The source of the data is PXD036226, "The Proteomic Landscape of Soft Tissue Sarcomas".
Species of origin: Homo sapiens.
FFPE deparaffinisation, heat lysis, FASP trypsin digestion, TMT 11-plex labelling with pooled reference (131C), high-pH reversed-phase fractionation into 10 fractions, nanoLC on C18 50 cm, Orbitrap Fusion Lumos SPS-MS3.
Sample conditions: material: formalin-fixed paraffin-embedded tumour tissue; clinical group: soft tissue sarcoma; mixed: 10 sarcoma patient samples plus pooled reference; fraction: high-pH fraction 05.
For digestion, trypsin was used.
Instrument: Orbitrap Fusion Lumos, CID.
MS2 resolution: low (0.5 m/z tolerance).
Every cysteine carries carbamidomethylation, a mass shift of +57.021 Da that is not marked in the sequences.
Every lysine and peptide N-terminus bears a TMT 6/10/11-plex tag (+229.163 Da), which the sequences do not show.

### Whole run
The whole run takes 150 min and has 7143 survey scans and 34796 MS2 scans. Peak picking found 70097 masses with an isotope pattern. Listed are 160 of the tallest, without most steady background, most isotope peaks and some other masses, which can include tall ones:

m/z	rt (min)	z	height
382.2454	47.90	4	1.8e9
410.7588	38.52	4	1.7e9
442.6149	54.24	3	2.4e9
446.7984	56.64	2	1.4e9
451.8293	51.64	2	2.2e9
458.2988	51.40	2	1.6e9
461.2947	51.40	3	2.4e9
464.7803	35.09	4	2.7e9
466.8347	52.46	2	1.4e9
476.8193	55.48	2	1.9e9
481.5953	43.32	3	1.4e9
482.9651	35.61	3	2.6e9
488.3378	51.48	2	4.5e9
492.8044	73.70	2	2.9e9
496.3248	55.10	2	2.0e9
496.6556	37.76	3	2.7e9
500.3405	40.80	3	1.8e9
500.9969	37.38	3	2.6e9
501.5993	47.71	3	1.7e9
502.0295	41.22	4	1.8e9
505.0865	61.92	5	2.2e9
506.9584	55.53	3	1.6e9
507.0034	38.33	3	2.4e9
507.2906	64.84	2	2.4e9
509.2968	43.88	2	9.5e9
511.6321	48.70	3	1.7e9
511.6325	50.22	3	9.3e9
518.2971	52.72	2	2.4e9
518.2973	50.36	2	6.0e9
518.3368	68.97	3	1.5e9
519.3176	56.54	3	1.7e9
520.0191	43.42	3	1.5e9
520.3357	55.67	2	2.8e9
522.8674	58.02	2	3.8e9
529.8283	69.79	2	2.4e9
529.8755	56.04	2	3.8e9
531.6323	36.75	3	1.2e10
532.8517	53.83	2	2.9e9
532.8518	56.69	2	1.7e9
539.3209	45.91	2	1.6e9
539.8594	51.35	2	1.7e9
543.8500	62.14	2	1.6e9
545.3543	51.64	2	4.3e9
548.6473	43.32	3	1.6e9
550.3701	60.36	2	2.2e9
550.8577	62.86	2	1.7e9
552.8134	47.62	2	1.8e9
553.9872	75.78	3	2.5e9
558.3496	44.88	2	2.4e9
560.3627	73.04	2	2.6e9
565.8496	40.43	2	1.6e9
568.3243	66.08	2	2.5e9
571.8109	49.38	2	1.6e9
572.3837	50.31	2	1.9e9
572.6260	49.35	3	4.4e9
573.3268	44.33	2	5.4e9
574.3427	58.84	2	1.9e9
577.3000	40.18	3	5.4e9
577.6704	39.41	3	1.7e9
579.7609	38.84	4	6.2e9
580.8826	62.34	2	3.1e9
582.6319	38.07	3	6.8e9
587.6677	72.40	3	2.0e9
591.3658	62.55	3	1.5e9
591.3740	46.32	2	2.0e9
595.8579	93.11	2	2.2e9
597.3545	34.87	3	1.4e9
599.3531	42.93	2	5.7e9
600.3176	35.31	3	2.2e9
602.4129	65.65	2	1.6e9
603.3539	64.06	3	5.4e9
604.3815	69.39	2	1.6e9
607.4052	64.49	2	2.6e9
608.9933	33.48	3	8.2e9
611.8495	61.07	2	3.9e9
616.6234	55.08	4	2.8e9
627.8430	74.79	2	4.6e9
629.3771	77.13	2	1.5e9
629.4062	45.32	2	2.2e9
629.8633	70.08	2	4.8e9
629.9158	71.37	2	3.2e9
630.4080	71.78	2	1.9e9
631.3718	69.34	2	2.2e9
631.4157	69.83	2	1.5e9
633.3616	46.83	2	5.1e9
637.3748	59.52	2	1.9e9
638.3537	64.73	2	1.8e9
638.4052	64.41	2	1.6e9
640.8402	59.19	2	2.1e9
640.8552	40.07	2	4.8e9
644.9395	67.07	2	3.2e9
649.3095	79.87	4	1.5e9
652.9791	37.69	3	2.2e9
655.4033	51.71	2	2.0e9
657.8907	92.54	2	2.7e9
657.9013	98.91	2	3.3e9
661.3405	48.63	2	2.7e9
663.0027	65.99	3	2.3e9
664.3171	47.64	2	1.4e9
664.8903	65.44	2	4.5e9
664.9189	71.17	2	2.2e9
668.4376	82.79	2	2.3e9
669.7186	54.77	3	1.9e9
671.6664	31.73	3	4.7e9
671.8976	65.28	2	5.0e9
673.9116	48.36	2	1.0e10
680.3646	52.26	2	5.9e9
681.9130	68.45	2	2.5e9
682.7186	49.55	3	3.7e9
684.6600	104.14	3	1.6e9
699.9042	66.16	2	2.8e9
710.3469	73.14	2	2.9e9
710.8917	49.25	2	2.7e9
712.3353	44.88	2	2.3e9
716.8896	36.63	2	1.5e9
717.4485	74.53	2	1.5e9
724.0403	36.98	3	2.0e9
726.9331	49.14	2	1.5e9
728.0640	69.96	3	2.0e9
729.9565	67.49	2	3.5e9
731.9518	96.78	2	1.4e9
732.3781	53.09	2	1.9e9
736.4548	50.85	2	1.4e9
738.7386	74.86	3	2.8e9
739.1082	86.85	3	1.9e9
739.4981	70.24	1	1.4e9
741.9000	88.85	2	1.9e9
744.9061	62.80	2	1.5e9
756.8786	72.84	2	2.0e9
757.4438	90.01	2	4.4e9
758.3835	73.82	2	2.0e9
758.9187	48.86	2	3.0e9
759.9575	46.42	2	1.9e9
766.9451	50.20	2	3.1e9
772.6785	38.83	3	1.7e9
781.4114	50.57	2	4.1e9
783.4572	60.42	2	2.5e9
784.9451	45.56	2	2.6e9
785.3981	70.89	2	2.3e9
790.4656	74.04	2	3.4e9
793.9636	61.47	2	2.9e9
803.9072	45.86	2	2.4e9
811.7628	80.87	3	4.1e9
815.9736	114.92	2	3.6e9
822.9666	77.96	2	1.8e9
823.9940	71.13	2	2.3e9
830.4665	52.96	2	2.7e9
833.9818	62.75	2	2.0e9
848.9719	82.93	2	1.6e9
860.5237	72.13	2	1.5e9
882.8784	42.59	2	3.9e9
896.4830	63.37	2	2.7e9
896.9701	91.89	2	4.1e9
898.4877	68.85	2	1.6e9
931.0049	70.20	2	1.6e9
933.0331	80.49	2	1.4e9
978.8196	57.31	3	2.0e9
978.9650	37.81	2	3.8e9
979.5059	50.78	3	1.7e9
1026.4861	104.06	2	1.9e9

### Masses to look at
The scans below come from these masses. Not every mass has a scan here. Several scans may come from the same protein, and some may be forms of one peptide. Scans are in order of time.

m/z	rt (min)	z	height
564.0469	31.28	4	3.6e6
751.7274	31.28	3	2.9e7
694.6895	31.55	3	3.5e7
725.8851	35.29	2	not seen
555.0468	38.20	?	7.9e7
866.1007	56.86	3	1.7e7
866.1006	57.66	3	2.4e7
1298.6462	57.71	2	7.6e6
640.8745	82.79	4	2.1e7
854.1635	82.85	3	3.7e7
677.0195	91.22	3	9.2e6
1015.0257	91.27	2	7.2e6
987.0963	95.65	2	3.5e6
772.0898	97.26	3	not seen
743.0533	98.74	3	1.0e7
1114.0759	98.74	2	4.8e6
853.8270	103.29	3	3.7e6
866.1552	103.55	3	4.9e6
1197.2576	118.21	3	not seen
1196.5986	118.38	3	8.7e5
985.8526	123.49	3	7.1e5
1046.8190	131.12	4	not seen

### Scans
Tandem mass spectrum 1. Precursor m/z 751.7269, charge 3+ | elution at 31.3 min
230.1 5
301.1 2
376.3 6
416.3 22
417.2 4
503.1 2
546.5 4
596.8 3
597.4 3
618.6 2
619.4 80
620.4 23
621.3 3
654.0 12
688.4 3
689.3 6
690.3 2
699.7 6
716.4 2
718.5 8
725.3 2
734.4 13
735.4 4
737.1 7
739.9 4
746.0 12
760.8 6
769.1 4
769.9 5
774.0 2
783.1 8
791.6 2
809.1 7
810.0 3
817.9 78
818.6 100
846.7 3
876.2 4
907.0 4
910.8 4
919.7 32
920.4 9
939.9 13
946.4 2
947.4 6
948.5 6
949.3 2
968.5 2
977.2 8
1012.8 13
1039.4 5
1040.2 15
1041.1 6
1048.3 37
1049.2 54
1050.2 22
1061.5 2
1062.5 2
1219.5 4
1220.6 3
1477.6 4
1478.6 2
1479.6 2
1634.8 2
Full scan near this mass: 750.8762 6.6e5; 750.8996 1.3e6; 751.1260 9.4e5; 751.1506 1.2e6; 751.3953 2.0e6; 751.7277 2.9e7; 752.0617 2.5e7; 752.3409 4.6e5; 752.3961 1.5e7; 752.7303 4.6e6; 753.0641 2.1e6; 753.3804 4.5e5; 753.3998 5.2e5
Top hit: ADSGEEENTKN(+0.98)GGEK
Certainty: confident
Ions assigned:
| m/z | ion |
|---|---|
| 376.3 | y1 |
| 619.4 | y4 |
| 734.4 | y5 |
| 546.5 | y6++ |
| 654.0 | y8++ |
| 718.5 | y9++ |
| 783.1 | y10++ |
| 876.2 | y12++ |
| 919.7 | y13++ |
| 977.2 | y14++ |
| 301.1 | b1 |
| 416.3 | b2 |
| 689.3 | b5 |
| 947.4 | b7 |
| 1061.5 | b8 |
| 1634.8 | b11 |
| 817.9 | b11++ |
| 939.9 | b14++ |
| 716.4 | y5-H2O |
| 774.0 | y10-H2O++ |
| 809.1 | b11-H2O++ |
| 746.0 | parent-H2O+++ |
| 417.2 | b2 M+1 |
| 620.4 | y4 M+1 |
| 690.3 | b5 M+1 |
| 735.4 | y5 M+1 |

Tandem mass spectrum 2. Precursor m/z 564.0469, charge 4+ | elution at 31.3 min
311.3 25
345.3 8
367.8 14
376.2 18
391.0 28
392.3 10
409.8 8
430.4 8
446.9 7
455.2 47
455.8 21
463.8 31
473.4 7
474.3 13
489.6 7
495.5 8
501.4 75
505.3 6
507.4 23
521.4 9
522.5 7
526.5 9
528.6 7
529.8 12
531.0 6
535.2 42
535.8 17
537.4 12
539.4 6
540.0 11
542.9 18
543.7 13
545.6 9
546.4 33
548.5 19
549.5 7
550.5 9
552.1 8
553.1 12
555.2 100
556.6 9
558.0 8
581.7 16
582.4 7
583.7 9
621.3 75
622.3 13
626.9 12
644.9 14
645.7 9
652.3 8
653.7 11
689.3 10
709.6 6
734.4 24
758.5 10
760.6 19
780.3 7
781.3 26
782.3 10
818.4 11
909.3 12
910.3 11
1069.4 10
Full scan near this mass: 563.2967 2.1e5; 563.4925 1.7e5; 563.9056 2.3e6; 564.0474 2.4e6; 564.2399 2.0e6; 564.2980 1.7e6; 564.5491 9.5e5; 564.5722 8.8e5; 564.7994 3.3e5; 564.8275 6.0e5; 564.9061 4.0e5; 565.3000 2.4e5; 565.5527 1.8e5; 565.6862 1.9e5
Same neutral mass as scan 1, in a different charge state and at about the same time. Shared peaks include scan 1's b5, y1, y5 and y6++.
Top hit: ADSGEEENTKN(+0.98)GGEK
Certainty: leaning
Ions assigned:
| m/z | ion |
|---|---|
| 376.2 | y1 |
| 505.3 | y2 |
| 734.4 | y5 |
| 367.8 | y5++ |
| 546.4 | y6++ |
| 689.3 | b5 |
| 818.4 | b6 |
| 474.3 | b7++ |
| 581.7 | b9++ |
| 760.6 | b10++ |

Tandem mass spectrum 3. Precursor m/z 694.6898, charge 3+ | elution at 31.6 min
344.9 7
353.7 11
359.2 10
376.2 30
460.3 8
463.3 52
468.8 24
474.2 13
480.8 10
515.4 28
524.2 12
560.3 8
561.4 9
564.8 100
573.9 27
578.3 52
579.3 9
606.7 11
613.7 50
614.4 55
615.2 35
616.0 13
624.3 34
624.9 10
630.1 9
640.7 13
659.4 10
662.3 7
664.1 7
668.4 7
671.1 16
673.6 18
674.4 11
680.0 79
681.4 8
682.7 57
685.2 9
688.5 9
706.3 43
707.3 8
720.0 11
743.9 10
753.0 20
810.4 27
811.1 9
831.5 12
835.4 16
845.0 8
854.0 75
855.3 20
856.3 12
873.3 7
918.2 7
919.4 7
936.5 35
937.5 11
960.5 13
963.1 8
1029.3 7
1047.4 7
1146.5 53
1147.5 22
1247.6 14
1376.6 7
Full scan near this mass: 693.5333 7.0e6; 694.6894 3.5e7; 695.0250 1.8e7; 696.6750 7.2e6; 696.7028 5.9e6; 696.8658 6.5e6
Top hit: QSGNSQESVTEQDSK
Certainty: confident
Ions assigned:
| m/z | ion |
|---|---|
| 376.2 | y1 |
| 463.3 | y2 |
| 578.3 | y3 |
| 706.3 | y4 |
| 353.7 | y4++ |
| 835.4 | y5 |
| 936.5 | y6 |
| 468.8 | y6++ |
| 831.5 | b6 |
| 960.5 | b7 |
| 480.8 | b7++ |
| 1047.4 | b8 |
| 524.2 | b8++ |
| 1146.5 | b9 |
| 573.9 | b9++ |
| 1247.6 | b10 |
| 624.3 | b10++ |
| 1376.6 | b11 |
| 753.0 | b12++ |
| 854.0 | b14++ |
| 359.2 | y1-NH3 |
| 560.3 | y3-H2O |
| 919.4 | y6-NH3 |
| 681.4 | y10-H2O++ |
| 515.4 | b8-H2O++ |
| 564.8 | b9-H2O++ |
| 680.0 | b11-H2O++ |
| 743.9 | b12-H2O++ |
| 845.0 | b14-H2O++ |
| 810.4 | b13++ or y13-H2O++ |
| 579.3 | y3 M+1 |
| 707.3 | y4 M+1 |
| 937.5 | y6 M+1 |
| 1147.5 | b9 M+1 |

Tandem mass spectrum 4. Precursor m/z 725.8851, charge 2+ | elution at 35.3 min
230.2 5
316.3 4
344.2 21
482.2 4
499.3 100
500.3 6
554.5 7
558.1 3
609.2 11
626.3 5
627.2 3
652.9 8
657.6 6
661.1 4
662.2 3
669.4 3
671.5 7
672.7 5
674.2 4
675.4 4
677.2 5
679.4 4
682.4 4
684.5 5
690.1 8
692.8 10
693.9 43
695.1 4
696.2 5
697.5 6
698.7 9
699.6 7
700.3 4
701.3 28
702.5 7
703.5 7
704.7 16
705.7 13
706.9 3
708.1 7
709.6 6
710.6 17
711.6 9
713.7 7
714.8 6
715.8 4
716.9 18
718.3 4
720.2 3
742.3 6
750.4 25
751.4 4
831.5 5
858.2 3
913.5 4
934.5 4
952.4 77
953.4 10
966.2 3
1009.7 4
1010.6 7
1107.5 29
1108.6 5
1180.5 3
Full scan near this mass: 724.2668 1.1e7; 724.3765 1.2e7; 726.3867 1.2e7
Top hit: NPPPN(+0.98)SDPNLR
Certainty: confident
Ions assigned:
| m/z | ion |
|---|---|
| 499.3 | y4 |
| 701.3 | y6 |
| 913.5 | y8 |
| 1010.6 | y9 |
| 1107.5 | y10 |
| 344.2 | b1 |
| 750.4 | b5 |
| 952.4 | b7 |
| 482.2 | y4-NH3 |
| 934.5 | b7-H2O |
| 316.3 | a1 |
| 716.9 | parent-H2O++ |
| 500.3 | y4 M+1 |
| 702.5 | y6 M+1 |
| 751.4 | b5 M+1 |
| 953.4 | b7 M+1 |
| 1108.6 | y10 M+1 |

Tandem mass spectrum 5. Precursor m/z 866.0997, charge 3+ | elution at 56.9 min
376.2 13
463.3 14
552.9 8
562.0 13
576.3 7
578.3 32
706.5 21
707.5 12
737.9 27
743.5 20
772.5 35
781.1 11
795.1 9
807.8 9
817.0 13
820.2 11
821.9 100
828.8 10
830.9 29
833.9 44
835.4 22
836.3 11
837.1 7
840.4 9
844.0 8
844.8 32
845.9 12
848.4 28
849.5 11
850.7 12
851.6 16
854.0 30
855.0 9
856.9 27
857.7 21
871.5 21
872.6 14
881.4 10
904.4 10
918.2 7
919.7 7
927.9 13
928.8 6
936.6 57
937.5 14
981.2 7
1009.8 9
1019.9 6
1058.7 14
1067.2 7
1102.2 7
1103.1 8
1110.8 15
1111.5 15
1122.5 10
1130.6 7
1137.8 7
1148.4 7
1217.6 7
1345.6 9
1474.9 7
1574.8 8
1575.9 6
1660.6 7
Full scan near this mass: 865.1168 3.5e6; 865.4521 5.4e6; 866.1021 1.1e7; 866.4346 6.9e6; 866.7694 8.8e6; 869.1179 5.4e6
Relative to scan 3, this peptide measures about 514.23 Da heavier. Recurring here: scan 3's y1, y2, y3, y4, y5 and y6. Shifted by that mass, divided by the ion's charge: scan 3's b6 to 1345.6 (b11 here), b7 to 1474.9 (b12 here), b7++ to 737.9 (b12++ here), b9 to 1660.6 (b14 here), b9++ to 830.9 (b14++ here).
Top hit: VDN(+0.98)ALQSGN(+0.98)SQESVTEQDSK
Certainty: leaning
Alternative assignments: VDN(+0.98)ALQ(+0.98)SGNSQESVTEQDSK - doubtful; VDNALQ(+0.98)SGN(+0.98)SQESVTEQDSK - doubtful
Ions assigned for the first candidate:
| m/z | ion |
|---|---|
| 376.2 | y1 |
| 463.3 | y2 |
| 578.3 | y3 |
| 706.5 | y4 |
| 835.4 | y5 |
| 936.6 | y6 |
| 1122.5 | y8 |
| 562.0 | y8++ |
| 820.2 | y13++ |
| 927.9 | y15++ |
| 1019.9 | y17++ |
| 743.5 | b5 |
| 871.5 | b6 |
| 1130.6 | b9 |
| 1217.6 | b10 |
| 1345.6 | b11 |
| 1474.9 | b12 |
| 737.9 | b12++ |
| 1660.6 | b14 |
| 830.9 | b14++ |
| 881.4 | b15++ |
| 1009.8 | b17++ |
| 1110.8 | b19++ |
| 772.5 | b13-H2O++ |
| 821.9 | b14-H2O++ |
| 1058.7 | b18-H2O++ |
| 1102.2 | b19-H2O++ |
| 707.5 | y4 M+1 |
| 836.3 | y5 M+1 |
| 872.6 | b6 M+1 |
| 937.5 | y6 M+1 |

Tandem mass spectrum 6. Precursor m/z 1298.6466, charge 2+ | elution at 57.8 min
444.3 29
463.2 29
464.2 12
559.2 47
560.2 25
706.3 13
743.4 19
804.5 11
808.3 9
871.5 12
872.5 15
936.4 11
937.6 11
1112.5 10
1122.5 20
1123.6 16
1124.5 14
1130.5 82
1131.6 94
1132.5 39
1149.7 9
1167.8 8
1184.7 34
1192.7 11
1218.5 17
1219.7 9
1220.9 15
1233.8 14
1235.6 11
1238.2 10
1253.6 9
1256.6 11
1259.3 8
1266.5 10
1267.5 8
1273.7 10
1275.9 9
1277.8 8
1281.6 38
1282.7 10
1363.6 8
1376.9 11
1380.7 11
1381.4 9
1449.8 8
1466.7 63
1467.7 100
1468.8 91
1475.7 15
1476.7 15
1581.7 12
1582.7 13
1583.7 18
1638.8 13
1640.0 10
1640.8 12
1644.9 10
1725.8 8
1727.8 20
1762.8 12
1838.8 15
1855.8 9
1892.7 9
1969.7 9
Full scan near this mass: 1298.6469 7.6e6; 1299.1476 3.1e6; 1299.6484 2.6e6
Compared with scan 3, the neutral mass is about 514.23 Da heavier. Recurring here: that scan's y2, y4 and y6.
Top hit: VDN(+0.98)ALQSGN(+0.98)SQESVTEQDSK
Certainty: leaning
Alternative assignments: VDN(+0.98)ALQSGNSQ(+0.98)ESVTEQDSK - doubtful
Ions assigned for the first candidate:
| m/z | ion |
|---|---|
| 463.2 | y2 |
| 706.3 | y4 |
| 936.4 | y6 |
| 1122.5 | y8 |
| 1466.7 | y11 |
| 1581.7 | y12 |
| 1638.8 | y13 |
| 1725.8 | y14 |
| 444.3 | b2 |
| 559.2 | b3 |
| 743.4 | b5 |
| 871.5 | b6 |
| 1130.5 | b9 |
| 1112.5 | b9-H2O |
| 464.2 | y2 M+1 |
| 1123.6 | y8 M+1 |
| 1582.7 | y12 M+1 |

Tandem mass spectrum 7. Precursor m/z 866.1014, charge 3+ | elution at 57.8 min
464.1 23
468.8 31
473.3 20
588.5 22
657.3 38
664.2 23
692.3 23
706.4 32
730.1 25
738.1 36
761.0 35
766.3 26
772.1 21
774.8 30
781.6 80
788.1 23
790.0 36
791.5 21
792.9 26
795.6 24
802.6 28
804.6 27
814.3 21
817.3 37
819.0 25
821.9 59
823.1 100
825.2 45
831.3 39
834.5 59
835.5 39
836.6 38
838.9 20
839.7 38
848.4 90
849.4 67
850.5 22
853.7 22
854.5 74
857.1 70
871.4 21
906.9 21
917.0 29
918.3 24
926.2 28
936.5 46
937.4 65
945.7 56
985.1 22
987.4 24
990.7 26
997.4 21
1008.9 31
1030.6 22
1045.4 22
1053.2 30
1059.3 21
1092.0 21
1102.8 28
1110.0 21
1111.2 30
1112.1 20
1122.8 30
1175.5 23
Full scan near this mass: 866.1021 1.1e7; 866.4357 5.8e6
Top hit: VDN(+0.98)ALQSGN(+0.98)SQESVTEQDSK
Certainty: doubtful
Alternative assignments: VDNALQ(+0.98)SGN(+0.98)SQESVTEQDSK - doubtful; VDN(+0.98)ALQSGNSQ(+0.98)ESVTEQDSK - doubtful; VDNALQ(+0.98)SGNSQ(+0.98)ESVTEQDSK - doubtful
Ions assigned for the first candidate:
| m/z | ion |
|---|---|
| 706.4 | y4 |
| 936.5 | y6 |
| 1122.8 | y8 |
| 791.5 | y12++ |
| 871.4 | b6 |
| 738.1 | b12++ |
| 781.6 | b13++ |
| 831.3 | b14++ |
| 1111.2 | b19++ |
| 997.4 | b8-H2O |

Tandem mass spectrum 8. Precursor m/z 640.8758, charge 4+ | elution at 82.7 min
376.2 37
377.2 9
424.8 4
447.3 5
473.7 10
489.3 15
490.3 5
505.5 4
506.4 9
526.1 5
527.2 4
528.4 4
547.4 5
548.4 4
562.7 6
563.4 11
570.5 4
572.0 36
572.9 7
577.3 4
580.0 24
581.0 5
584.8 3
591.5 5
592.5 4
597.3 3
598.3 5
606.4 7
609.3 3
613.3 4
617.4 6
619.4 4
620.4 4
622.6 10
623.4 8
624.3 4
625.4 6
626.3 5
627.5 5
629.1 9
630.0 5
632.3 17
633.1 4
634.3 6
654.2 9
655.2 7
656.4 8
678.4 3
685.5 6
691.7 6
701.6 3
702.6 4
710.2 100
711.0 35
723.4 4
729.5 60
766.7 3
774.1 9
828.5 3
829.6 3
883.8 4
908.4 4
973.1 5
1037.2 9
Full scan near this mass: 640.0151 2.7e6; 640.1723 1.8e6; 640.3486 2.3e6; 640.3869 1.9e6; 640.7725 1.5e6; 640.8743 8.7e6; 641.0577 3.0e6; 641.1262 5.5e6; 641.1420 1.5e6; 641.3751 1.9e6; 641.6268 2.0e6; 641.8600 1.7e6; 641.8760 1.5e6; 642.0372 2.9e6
Top hit: RTVAAPSVFIFPPSDEQLK
Certainty: fairly confident
Ions assigned:
| m/z | ion |
|---|---|
| 376.2 | y1 |
| 489.3 | y2 |
| 617.4 | y3 |
| 572.0 | y8++ |
| 506.4 | b8++ |
| 580.0 | b9++ |
| 710.2 | b11++ |
| 377.2 | y1 M+1 |
| 490.3 | y2 M+1 |

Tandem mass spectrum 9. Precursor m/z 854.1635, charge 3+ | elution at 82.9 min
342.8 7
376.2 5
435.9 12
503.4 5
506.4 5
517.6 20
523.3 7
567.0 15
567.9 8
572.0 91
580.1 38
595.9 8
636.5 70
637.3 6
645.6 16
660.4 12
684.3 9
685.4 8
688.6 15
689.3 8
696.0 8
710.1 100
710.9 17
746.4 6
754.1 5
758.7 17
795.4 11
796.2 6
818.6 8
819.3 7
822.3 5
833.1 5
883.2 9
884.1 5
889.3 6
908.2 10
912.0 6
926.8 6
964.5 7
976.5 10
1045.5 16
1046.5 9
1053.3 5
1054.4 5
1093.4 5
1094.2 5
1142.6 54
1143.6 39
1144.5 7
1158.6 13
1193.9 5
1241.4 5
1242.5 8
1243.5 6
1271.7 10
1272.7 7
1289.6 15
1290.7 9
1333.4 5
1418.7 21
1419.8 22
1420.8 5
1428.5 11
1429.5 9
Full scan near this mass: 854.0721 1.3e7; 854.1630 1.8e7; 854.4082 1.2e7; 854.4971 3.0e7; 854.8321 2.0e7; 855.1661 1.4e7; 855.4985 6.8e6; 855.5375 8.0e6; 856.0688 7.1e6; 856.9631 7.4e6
The same neutral mass as scan 8, in a different charge state and at about the same time. Shared peaks include that scan's b8++, b9++, b11++, y1 and y8++.
Top hit: RTVAAPSVFIFPPSDEQLK
Certainty: fairly confident
Ions assigned:
| m/z | ion |
|---|---|
| 376.2 | y1 |
| 746.4 | y4 |
| 1045.5 | y7 |
| 523.3 | y7++ |
| 1142.6 | y8 |
| 572.0 | y8++ |
| 1289.6 | y9 |
| 645.6 | y9++ |
| 506.4 | b8++ |
| 1158.6 | b9 |
| 580.1 | b9++ |
| 1271.7 | b10 |
| 636.5 | b10++ |
| 1418.7 | b11 |
| 710.1 | b11++ |
| 758.7 | b12++ |
| 908.2 | b15++ or y14-H2O++ |
| 1046.5 | y7 M+1 |
| 1143.6 | y8 M+1 |
| 1290.7 | y9 M+1 |
| 1419.8 | b11 M+1 |

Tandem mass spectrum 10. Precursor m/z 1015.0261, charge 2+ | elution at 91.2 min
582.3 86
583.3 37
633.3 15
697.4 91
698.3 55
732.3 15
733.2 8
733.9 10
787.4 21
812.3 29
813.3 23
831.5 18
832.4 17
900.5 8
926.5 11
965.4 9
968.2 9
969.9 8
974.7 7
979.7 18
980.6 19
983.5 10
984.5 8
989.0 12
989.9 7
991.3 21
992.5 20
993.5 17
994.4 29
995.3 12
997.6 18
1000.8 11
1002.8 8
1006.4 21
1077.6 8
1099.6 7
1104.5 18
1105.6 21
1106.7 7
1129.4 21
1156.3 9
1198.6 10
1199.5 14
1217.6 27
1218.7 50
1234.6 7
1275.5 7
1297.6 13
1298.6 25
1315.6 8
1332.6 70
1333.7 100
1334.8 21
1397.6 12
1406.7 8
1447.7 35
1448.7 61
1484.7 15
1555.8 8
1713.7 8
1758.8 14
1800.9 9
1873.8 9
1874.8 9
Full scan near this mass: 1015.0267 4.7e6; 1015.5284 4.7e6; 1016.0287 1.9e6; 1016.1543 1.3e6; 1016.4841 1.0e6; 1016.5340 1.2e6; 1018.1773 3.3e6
Top hit: SGTASVVCLLN(+0.98)N(+0.98)FYPR
Certainty: confident
Ions assigned:
| m/z | ion |
|---|---|
| 582.3 | y4 |
| 697.4 | y5 |
| 812.3 | y6 |
| 1198.6 | y9 |
| 1297.6 | y10 |
| 633.3 | b5 |
| 732.3 | b6 |
| 831.5 | b7 |
| 1104.5 | b9 |
| 1217.6 | b10 |
| 1332.6 | b11 |
| 1447.7 | b12 |
| 1315.6 | b11-NH3 |
| 583.3 | y4 M+1 |
| 733.2 | b6 M+1 |

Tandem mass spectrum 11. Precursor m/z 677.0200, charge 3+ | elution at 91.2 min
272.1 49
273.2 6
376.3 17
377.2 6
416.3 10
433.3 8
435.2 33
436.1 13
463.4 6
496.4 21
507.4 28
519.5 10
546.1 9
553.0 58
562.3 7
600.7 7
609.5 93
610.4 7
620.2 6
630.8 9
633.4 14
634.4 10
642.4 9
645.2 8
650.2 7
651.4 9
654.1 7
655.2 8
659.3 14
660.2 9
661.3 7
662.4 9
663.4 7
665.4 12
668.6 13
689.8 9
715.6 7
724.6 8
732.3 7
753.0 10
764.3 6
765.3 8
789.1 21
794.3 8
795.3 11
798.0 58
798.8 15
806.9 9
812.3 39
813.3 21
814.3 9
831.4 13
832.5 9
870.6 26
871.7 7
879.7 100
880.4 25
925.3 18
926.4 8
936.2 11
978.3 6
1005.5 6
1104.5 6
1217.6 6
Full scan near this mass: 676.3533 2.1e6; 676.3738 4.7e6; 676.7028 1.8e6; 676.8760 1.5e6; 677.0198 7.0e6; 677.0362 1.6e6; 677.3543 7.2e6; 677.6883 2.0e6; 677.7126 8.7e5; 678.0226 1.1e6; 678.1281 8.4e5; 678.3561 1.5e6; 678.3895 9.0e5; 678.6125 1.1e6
The same neutral mass as scan 10, at another charge and at about the same time. Shared peaks include scan 10's b5, b6, b7, b9, b10 and y6.
Top hit: SGTASVVCLLN(+0.98)N(+0.98)FYPR
Certainty: fairly confident
Ions assigned:
| m/z | ion |
|---|---|
| 272.1 | y2 |
| 435.2 | y3 |
| 812.3 | y6 |
| 925.3 | y7 |
| 463.4 | y7++ |
| 546.1 | b4 |
| 633.4 | b5 |
| 732.3 | b6 |
| 831.4 | b7 |
| 416.3 | b7++ |
| 496.4 | b8++ |
| 1104.5 | b9 |
| 553.0 | b9++ |
| 1217.6 | b10 |
| 609.5 | b10++ |
| 724.6 | b12++ |
| 798.0 | b13++ |
| 879.7 | b14++ |
| 794.3 | y6-H2O |
| 795.3 | y6-NH3 |
| 436.1 | y3 M+1 |
| 813.3 | y6 M+1 |
| 832.5 | b7 M+1 |
| 926.4 | y7 M+1 |

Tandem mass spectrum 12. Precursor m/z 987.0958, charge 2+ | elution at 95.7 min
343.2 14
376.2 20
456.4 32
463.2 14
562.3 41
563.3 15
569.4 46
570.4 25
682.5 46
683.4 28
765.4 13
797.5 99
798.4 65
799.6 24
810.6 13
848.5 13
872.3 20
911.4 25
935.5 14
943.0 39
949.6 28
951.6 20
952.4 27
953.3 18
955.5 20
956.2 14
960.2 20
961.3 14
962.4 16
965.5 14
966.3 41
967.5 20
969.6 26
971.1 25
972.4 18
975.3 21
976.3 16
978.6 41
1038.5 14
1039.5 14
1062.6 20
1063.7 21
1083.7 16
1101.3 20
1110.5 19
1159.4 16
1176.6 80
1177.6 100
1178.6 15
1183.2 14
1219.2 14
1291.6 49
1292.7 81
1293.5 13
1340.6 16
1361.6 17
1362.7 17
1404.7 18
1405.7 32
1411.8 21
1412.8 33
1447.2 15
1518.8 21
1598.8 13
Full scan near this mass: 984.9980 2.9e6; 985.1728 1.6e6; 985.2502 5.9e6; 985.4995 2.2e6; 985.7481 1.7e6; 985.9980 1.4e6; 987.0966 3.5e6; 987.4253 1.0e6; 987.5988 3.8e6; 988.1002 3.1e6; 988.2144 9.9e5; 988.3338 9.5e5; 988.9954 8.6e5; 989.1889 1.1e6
Top hit: LLLIN(+0.98)NAGSLGDVSK
Certainty: fairly confident
Ions assigned:
| m/z | ion |
|---|---|
| 376.2 | y1 |
| 463.2 | y2 |
| 562.3 | y3 |
| 1062.6 | y9 |
| 1176.6 | y10 |
| 1291.6 | y11 |
| 1404.7 | y12 |
| 343.2 | b1 |
| 456.4 | b2 |
| 569.4 | b3 |
| 682.5 | b4 |
| 797.5 | b5 |
| 911.4 | b6 |
| 1039.5 | b8 |
| 1411.8 | b12 |
| 965.5 | b7-NH3 |
| 563.3 | y3 M+1 |
| 798.4 | b5 M+1 |

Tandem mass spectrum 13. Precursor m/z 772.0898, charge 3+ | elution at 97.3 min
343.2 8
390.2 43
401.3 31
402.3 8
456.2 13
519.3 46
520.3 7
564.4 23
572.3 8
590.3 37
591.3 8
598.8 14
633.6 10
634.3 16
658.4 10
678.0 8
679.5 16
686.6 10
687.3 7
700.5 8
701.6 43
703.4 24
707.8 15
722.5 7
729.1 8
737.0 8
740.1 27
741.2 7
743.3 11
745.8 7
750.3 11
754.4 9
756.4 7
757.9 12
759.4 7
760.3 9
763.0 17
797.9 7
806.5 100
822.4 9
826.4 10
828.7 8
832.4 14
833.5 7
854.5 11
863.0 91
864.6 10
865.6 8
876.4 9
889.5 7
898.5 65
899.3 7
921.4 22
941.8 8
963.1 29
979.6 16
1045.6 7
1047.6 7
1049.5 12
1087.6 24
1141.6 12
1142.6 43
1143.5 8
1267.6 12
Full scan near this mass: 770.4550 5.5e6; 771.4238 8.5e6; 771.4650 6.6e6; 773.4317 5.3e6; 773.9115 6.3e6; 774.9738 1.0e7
Top hit: STGEAFVQFASQEIAE(+14.02)K
Certainty: fairly confident
Ions assigned:
| m/z | ion |
|---|---|
| 519.3 | y2 |
| 590.3 | y3 |
| 703.4 | y4 |
| 832.4 | y5 |
| 1047.6 | y7 |
| 633.6 | y9++ |
| 822.4 | b6 |
| 921.4 | b7 |
| 1049.5 | b8 |
| 598.8 | b9++ |
| 1267.6 | b10 |
| 634.3 | b10++ |
| 678.0 | b11++ |
| 806.5 | b13++ |
| 863.0 | b14++ |
| 898.5 | b15++ |
| 572.3 | y3-H2O |
| 889.5 | b15-H2O++ |
| 390.2 | a2 |
| 520.3 | y2 M+1 |
| 591.3 | y3 M+1 |
| 833.5 | y5 M+1 |

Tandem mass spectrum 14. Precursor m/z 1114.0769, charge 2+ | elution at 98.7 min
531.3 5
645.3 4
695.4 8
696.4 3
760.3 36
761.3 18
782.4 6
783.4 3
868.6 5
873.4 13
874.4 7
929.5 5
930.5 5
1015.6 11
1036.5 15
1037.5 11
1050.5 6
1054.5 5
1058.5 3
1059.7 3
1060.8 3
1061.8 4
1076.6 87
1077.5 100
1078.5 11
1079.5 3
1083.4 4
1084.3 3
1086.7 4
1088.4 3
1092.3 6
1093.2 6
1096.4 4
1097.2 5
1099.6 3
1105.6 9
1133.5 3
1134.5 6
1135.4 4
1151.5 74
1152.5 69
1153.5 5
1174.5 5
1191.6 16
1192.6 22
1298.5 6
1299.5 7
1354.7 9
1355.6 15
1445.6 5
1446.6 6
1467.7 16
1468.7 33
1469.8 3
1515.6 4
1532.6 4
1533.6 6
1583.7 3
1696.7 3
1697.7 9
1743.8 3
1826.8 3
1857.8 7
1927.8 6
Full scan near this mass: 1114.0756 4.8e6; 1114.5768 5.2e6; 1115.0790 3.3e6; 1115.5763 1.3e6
Top hit: ATENDIYN(+0.98)FFSPLNPVR
Certainty: confident
Ions assigned:
| m/z | ion |
|---|---|
| 695.4 | y6 |
| 782.4 | y7 |
| 929.5 | y8 |
| 1076.6 | y9 |
| 1191.6 | y10 |
| 1354.7 | y11 |
| 1467.7 | y12 |
| 1696.7 | y14 |
| 531.3 | b3 |
| 645.3 | b4 |
| 760.3 | b5 |
| 873.4 | b6 |
| 1036.5 | b7 |
| 1151.5 | b8 |
| 1298.5 | b9 |
| 1445.6 | b10 |
| 1532.6 | b11 |
| 1058.5 | y9-H2O |
| 1174.5 | y10-NH3 |
| 1133.5 | b8-H2O |
| 1134.5 | b8-NH3 |
| 1515.6 | b11-NH3 |
| 696.4 | y6 M+1 |
| 761.3 | b5 M+1 |
| 783.4 | y7 M+1 |
| 874.4 | b6 M+1 |
| 1037.5 | b7 M+1 |
| 1135.4 | b8-NH3 M+1 |

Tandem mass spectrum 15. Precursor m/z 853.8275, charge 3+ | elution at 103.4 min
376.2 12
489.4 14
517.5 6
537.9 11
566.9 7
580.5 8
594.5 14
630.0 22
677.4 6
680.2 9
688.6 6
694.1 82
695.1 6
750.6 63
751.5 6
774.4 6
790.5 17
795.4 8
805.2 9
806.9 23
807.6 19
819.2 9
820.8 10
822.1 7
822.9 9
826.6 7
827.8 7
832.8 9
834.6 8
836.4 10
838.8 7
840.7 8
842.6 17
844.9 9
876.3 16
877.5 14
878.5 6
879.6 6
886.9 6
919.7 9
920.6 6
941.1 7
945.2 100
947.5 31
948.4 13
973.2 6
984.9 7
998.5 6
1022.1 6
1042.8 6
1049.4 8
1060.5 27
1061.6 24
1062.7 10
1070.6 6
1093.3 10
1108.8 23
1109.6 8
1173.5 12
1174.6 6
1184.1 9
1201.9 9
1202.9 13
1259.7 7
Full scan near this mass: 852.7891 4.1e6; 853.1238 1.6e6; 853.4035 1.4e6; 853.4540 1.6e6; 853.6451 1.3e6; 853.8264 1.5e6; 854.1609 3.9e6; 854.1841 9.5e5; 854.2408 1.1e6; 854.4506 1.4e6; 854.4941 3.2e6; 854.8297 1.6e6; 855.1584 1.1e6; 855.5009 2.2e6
Top hit: E(+14.02)KMVGGIAQIIAAQEEMLR
Certainty: leaning
Ions assigned:
| m/z | ion |
|---|---|
| 677.4 | y5 |
| 805.2 | y6 |
| 876.3 | y7 |
| 947.5 | y8 |
| 1060.5 | y9 |
| 1173.5 | y10 |
| 537.9 | b6++ |
| 594.5 | b7++ |
| 630.0 | b8++ |
| 694.1 | b9++ |
| 750.6 | b10++ |
| 806.9 | b11++ |
| 842.6 | b12++ |
| 1184.1 | b18-H2O++ |
| 948.4 | y8 M+1 |
| 1174.6 | y10 M+1 |

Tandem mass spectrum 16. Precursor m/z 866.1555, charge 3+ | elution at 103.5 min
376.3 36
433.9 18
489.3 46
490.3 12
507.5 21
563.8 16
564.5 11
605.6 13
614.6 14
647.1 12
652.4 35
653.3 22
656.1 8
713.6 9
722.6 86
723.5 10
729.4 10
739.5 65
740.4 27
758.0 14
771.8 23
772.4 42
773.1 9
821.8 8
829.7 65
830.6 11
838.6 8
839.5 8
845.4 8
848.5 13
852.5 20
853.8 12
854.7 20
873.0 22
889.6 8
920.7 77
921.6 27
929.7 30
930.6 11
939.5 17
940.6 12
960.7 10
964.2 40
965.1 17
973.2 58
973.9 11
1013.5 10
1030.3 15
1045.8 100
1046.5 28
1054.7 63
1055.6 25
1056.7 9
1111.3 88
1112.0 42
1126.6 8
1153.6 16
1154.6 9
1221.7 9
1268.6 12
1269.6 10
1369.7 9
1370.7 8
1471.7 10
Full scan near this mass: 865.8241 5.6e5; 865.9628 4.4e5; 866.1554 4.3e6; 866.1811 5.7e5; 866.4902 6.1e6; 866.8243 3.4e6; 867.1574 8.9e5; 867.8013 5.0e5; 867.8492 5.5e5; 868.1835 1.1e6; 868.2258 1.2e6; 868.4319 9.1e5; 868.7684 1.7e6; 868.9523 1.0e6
Top hit: GELVTHFLTTDVDSLSYLK
Certainty: confident
Ions assigned:
| m/z | ion |
|---|---|
| 376.3 | y1 |
| 489.3 | y2 |
| 652.4 | y3 |
| 739.5 | y4 |
| 852.5 | y5 |
| 939.5 | y6 |
| 1153.6 | y8 |
| 1268.6 | y9 |
| 1369.7 | y10 |
| 729.4 | b5 |
| 433.9 | b6++ |
| 1013.5 | b7 |
| 507.5 | b7++ |
| 1126.6 | b8 |
| 563.8 | b8++ |
| 614.6 | b9++ |
| 722.6 | b11++ |
| 772.4 | b12++ |
| 829.7 | b13++ |
| 873.0 | b14++ |
| 929.7 | b15++ |
| 973.2 | b16++ |
| 1111.3 | b18++ |
| 848.5 | b6-H2O |
| 656.1 | b10-H2O++ |
| 920.7 | b15-H2O++ |
| 964.2 | b16-H2O++ |
| 1045.8 | b17-H2O++ |
| 838.6 | a6 |
| 1054.7 | b17++ or y7 |
| 490.3 | y2 M+1 |
| 740.4 | y4 M+1 |
| 940.6 | y6 M+1 |
| 1154.6 | y8 M+1 |
| 1269.6 | y9 M+1 |
| 1370.7 | y10 M+1 |

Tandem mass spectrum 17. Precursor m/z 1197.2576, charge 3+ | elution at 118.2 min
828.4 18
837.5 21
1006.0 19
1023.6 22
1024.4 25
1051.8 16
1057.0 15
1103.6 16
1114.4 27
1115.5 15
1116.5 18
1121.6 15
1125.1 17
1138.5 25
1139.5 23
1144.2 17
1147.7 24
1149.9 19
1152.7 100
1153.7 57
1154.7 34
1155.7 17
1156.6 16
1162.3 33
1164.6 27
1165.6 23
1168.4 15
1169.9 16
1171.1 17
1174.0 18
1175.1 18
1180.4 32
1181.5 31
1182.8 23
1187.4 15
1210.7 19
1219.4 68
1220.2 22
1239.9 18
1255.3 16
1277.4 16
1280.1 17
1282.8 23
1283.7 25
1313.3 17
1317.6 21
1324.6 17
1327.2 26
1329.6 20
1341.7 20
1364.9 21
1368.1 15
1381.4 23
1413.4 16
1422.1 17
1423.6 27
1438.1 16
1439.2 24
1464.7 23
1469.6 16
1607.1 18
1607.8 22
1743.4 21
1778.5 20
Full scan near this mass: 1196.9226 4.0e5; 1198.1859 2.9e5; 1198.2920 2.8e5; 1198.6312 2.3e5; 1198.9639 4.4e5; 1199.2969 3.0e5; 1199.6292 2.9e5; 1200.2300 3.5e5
Top hit: ELLENPVQPIN(+0.98)DMSYFGCLDSVMENSK at M+1
Certainty: tentative
Ions assigned:
| m/z | ion |
|---|---|
| 837.5 | y5 |
| 1023.6 | y7 |
| 1138.5 | y8 |
| 1114.4 | y17++ |
| 1219.4 | y19++ |
| 1381.4 | y22++ |
| 1438.1 | y23++ |
| 828.4 | b5 |
| 1024.4 | b7 |
| 1152.7 | b8 |
| 1169.9 | b18++ |
| 1327.2 | b21++ |
| 1139.5 | y8 M+1 |
| 1153.7 | b8 M+1 |

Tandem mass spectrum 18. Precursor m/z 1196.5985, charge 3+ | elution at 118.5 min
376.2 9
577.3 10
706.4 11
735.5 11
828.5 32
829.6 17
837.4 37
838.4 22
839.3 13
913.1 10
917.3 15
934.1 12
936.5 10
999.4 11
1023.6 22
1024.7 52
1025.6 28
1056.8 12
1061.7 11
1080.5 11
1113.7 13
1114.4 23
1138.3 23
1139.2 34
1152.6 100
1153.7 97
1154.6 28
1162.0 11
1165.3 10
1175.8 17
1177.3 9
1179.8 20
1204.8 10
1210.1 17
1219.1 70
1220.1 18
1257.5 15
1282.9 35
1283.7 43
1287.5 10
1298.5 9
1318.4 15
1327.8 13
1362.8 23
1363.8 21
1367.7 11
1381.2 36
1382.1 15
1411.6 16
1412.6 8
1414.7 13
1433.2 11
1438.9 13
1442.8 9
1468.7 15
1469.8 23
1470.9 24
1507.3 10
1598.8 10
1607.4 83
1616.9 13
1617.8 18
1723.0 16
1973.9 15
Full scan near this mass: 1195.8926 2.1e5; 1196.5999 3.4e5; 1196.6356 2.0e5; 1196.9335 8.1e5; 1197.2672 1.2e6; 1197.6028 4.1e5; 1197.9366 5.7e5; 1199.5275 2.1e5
Top hit: ELLENPVQPINDMSYFGCLDSVMENSK
Certainty: confident
Ions assigned:
| m/z | ion |
|---|---|
| 376.2 | y1 |
| 577.3 | y3 |
| 706.4 | y4 |
| 837.4 | y5 |
| 936.5 | y6 |
| 1023.6 | y7 |
| 1411.6 | y10 |
| 1468.7 | y11 |
| 999.4 | y15++ |
| 1056.8 | y16++ |
| 1113.7 | y17++ |
| 828.5 | b5 |
| 1024.7 | b7 |
| 1152.6 | b8 |
| 1362.8 | b10 |
| 1723.0 | b13 |
| 1282.9 | y20++ or b20++ |
| 829.6 | b5 M+1 |
| 838.4 | y5 M+1 |
| 1025.6 | b7 M+1 |
| 1363.8 | b10 M+1 |
| 1412.6 | y10 M+1 |

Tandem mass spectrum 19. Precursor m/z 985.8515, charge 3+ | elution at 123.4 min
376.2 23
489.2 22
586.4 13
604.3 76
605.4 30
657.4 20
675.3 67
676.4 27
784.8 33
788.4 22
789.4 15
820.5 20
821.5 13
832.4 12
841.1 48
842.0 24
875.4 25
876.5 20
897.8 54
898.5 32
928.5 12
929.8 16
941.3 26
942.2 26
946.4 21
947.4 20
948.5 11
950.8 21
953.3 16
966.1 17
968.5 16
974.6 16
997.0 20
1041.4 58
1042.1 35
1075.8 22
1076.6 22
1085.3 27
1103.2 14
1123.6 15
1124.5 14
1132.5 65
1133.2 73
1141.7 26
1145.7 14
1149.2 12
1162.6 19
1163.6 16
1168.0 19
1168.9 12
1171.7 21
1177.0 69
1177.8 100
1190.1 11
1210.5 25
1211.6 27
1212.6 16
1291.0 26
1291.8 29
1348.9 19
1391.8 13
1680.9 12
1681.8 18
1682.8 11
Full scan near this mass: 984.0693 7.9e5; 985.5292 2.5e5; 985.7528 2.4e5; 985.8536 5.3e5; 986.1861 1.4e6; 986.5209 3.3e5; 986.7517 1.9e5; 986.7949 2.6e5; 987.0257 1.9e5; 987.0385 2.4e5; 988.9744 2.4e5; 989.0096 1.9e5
Top hit: DQIAYSDTSPFLILSEASLADLNSR
Certainty: confident
Ions assigned:
| m/z | ion |
|---|---|
| 376.2 | y3 |
| 489.2 | y4 |
| 604.3 | y5 |
| 675.3 | y6 |
| 788.4 | y7 |
| 875.4 | y8 |
| 946.4 | y9 |
| 1162.6 | y11 |
| 586.4 | b3 |
| 657.4 | b4 |
| 820.5 | b5 |
| 1123.6 | b8 |
| 1210.5 | b9 |
| 784.8 | b12++ |
| 1680.9 | b13 |
| 841.1 | b13++ |
| 897.8 | b14++ |
| 941.3 | b15++ |
| 1041.4 | b17++ |
| 1177.0 | b20++ |
| 1291.0 | b22++ |
| 928.5 | y9-H2O |
| 1075.8 | b18-H2O++ |
| 605.4 | y5 M+1 |
| 676.4 | y6 M+1 |
| 789.4 | y7 M+1 |
| 821.5 | b5 M+1 |
| 1163.6 | y11 M+1 |

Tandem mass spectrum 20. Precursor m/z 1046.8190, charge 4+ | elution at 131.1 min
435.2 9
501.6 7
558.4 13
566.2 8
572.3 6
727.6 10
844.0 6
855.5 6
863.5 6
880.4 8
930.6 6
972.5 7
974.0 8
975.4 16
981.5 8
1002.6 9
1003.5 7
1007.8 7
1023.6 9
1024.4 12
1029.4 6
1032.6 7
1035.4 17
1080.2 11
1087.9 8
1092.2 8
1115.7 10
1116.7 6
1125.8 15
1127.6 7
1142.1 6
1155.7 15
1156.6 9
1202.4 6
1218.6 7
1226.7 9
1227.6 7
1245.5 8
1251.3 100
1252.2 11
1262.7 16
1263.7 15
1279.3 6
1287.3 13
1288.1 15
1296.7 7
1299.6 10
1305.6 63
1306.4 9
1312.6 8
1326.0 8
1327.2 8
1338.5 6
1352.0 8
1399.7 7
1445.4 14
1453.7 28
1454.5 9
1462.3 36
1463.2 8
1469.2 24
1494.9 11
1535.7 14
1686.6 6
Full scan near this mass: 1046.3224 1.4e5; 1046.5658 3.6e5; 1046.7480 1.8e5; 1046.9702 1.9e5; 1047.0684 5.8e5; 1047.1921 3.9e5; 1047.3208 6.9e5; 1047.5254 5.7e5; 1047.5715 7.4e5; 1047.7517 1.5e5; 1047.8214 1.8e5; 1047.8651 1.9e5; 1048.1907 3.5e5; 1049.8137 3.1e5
Top hit: TVAAPSVFIFPPSDEQLKSGTASVVCLLNN(+0.98)FYPR
Certainty: doubtful
Alternative assignments: TVAAPSVFIFPPSDEQLKSGTASVVCLLN(+0.98)NFYPR - doubtful; TVAAPSVFIFPPSDEQ(+0.98)LKSGTASVVCLLNNFYPR - doubtful
Ions assigned for the first candidate:
| m/z | ion |
|---|---|
| 435.2 | y3 |
| 1296.7 | y10 |
| 572.3 | b4 |
| 855.5 | b7 |
| 1002.6 | b8 |
| 1115.7 | b9 |
| 558.4 | b9++ |
| 1262.7 | b10 |
| 1352.0 | b22++ |
| 1535.7 | y13-H2O or y25++ |
| 1003.5 | b8 M+1 |
| 1116.7 | b9 M+1 |

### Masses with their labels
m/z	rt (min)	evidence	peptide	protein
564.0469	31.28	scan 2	ADSGEEENTKN(+0.98)GGEK (uncertain)	PBDC1, if the peptide is right
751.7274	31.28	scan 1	ADSGEEENTKN(+0.98)GGEK	PBDC1
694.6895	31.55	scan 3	QSGNSQESVTEQDSK	IGKC (or a close relative)
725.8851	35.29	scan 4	NPPPN(+0.98)SDPNLR	FUBP3
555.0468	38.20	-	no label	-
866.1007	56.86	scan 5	VDN(+0.98)ALQSGN(+0.98)SQESVTEQDSK (site uncertain)	IGKC (or a close relative)
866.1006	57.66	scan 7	VDN(+0.98)ALQSGN(+0.98)SQESVTEQDSK (only a guess)	IGKC (or a close relative), if the peptide is right
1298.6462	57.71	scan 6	VDN(+0.98)ALQSGN(+0.98)SQESVTEQDSK (site uncertain)	IGKC (or a close relative)
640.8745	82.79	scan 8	RTVAAPSVFIFPPSDEQLK	IGKC
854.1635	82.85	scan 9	RTVAAPSVFIFPPSDEQLK	IGKC
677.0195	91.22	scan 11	SGTASVVCLLN(+0.98)N(+0.98)FYPR	IGKC (or a close relative)
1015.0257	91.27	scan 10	SGTASVVCLLN(+0.98)N(+0.98)FYPR	IGKC (or a close relative)
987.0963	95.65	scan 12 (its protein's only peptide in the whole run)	LLLIN(+0.98)NAGSLGDVSK	SPR (rests on one peptide)
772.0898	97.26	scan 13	STGEAFVQFASQEIAE(+14.02)K	HNRNPH1 (or a close relative)
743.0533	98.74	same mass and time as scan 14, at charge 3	ATENDIYN(+0.98)FFSPLNPVR	HNRNPH1 (or a close relative)
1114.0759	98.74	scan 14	ATENDIYN(+0.98)FFSPLNPVR	HNRNPH1 (or a close relative)
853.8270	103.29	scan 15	E(+14.02)KMVGGIAQIIAAQEEMLR (uncertain)	TLN1, if the peptide is right
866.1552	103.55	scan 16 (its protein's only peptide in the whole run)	GELVTHFLTTDVDSLSYLK	TANGO2 (rests on one peptide)
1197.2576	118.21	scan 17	ELLENPVQPIN(+0.98)DMSYFGCLDSVMENSK at M+1 (only a guess)	TLN1, if the peptide is right
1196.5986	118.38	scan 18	ELLENPVQPINDMSYFGCLDSVMENSK	TLN1
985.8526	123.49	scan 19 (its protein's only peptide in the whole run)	DQIAYSDTSPFLILSEASLADLNSR	MTARC1 (rests on one peptide)
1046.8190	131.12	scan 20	TVAAPSVFIFPPSDEQLKSGTASVVCLLNN(+0.98)FYPR (site uncertain)	IGKC (or a close relative)

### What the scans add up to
- Scans 3, 5, 6, 8, 9, 10, 11 and 20: 5 peptides of Immunoglobulin kappa constant (IGKC, P01834). These scans cover residues 1-35 and 43-62 of its 107 residues. 4 of the peptides could also come from a close relative. Scan 7 may belong here too.
- Scans 13 and 14: 2 peptides of Heterogeneous nuclear ribonucleoprotein H (HNRNPH1, P31943). These scans cover residues 151-167 and 300-316 of its 449 residues. Each could also come from a close relative.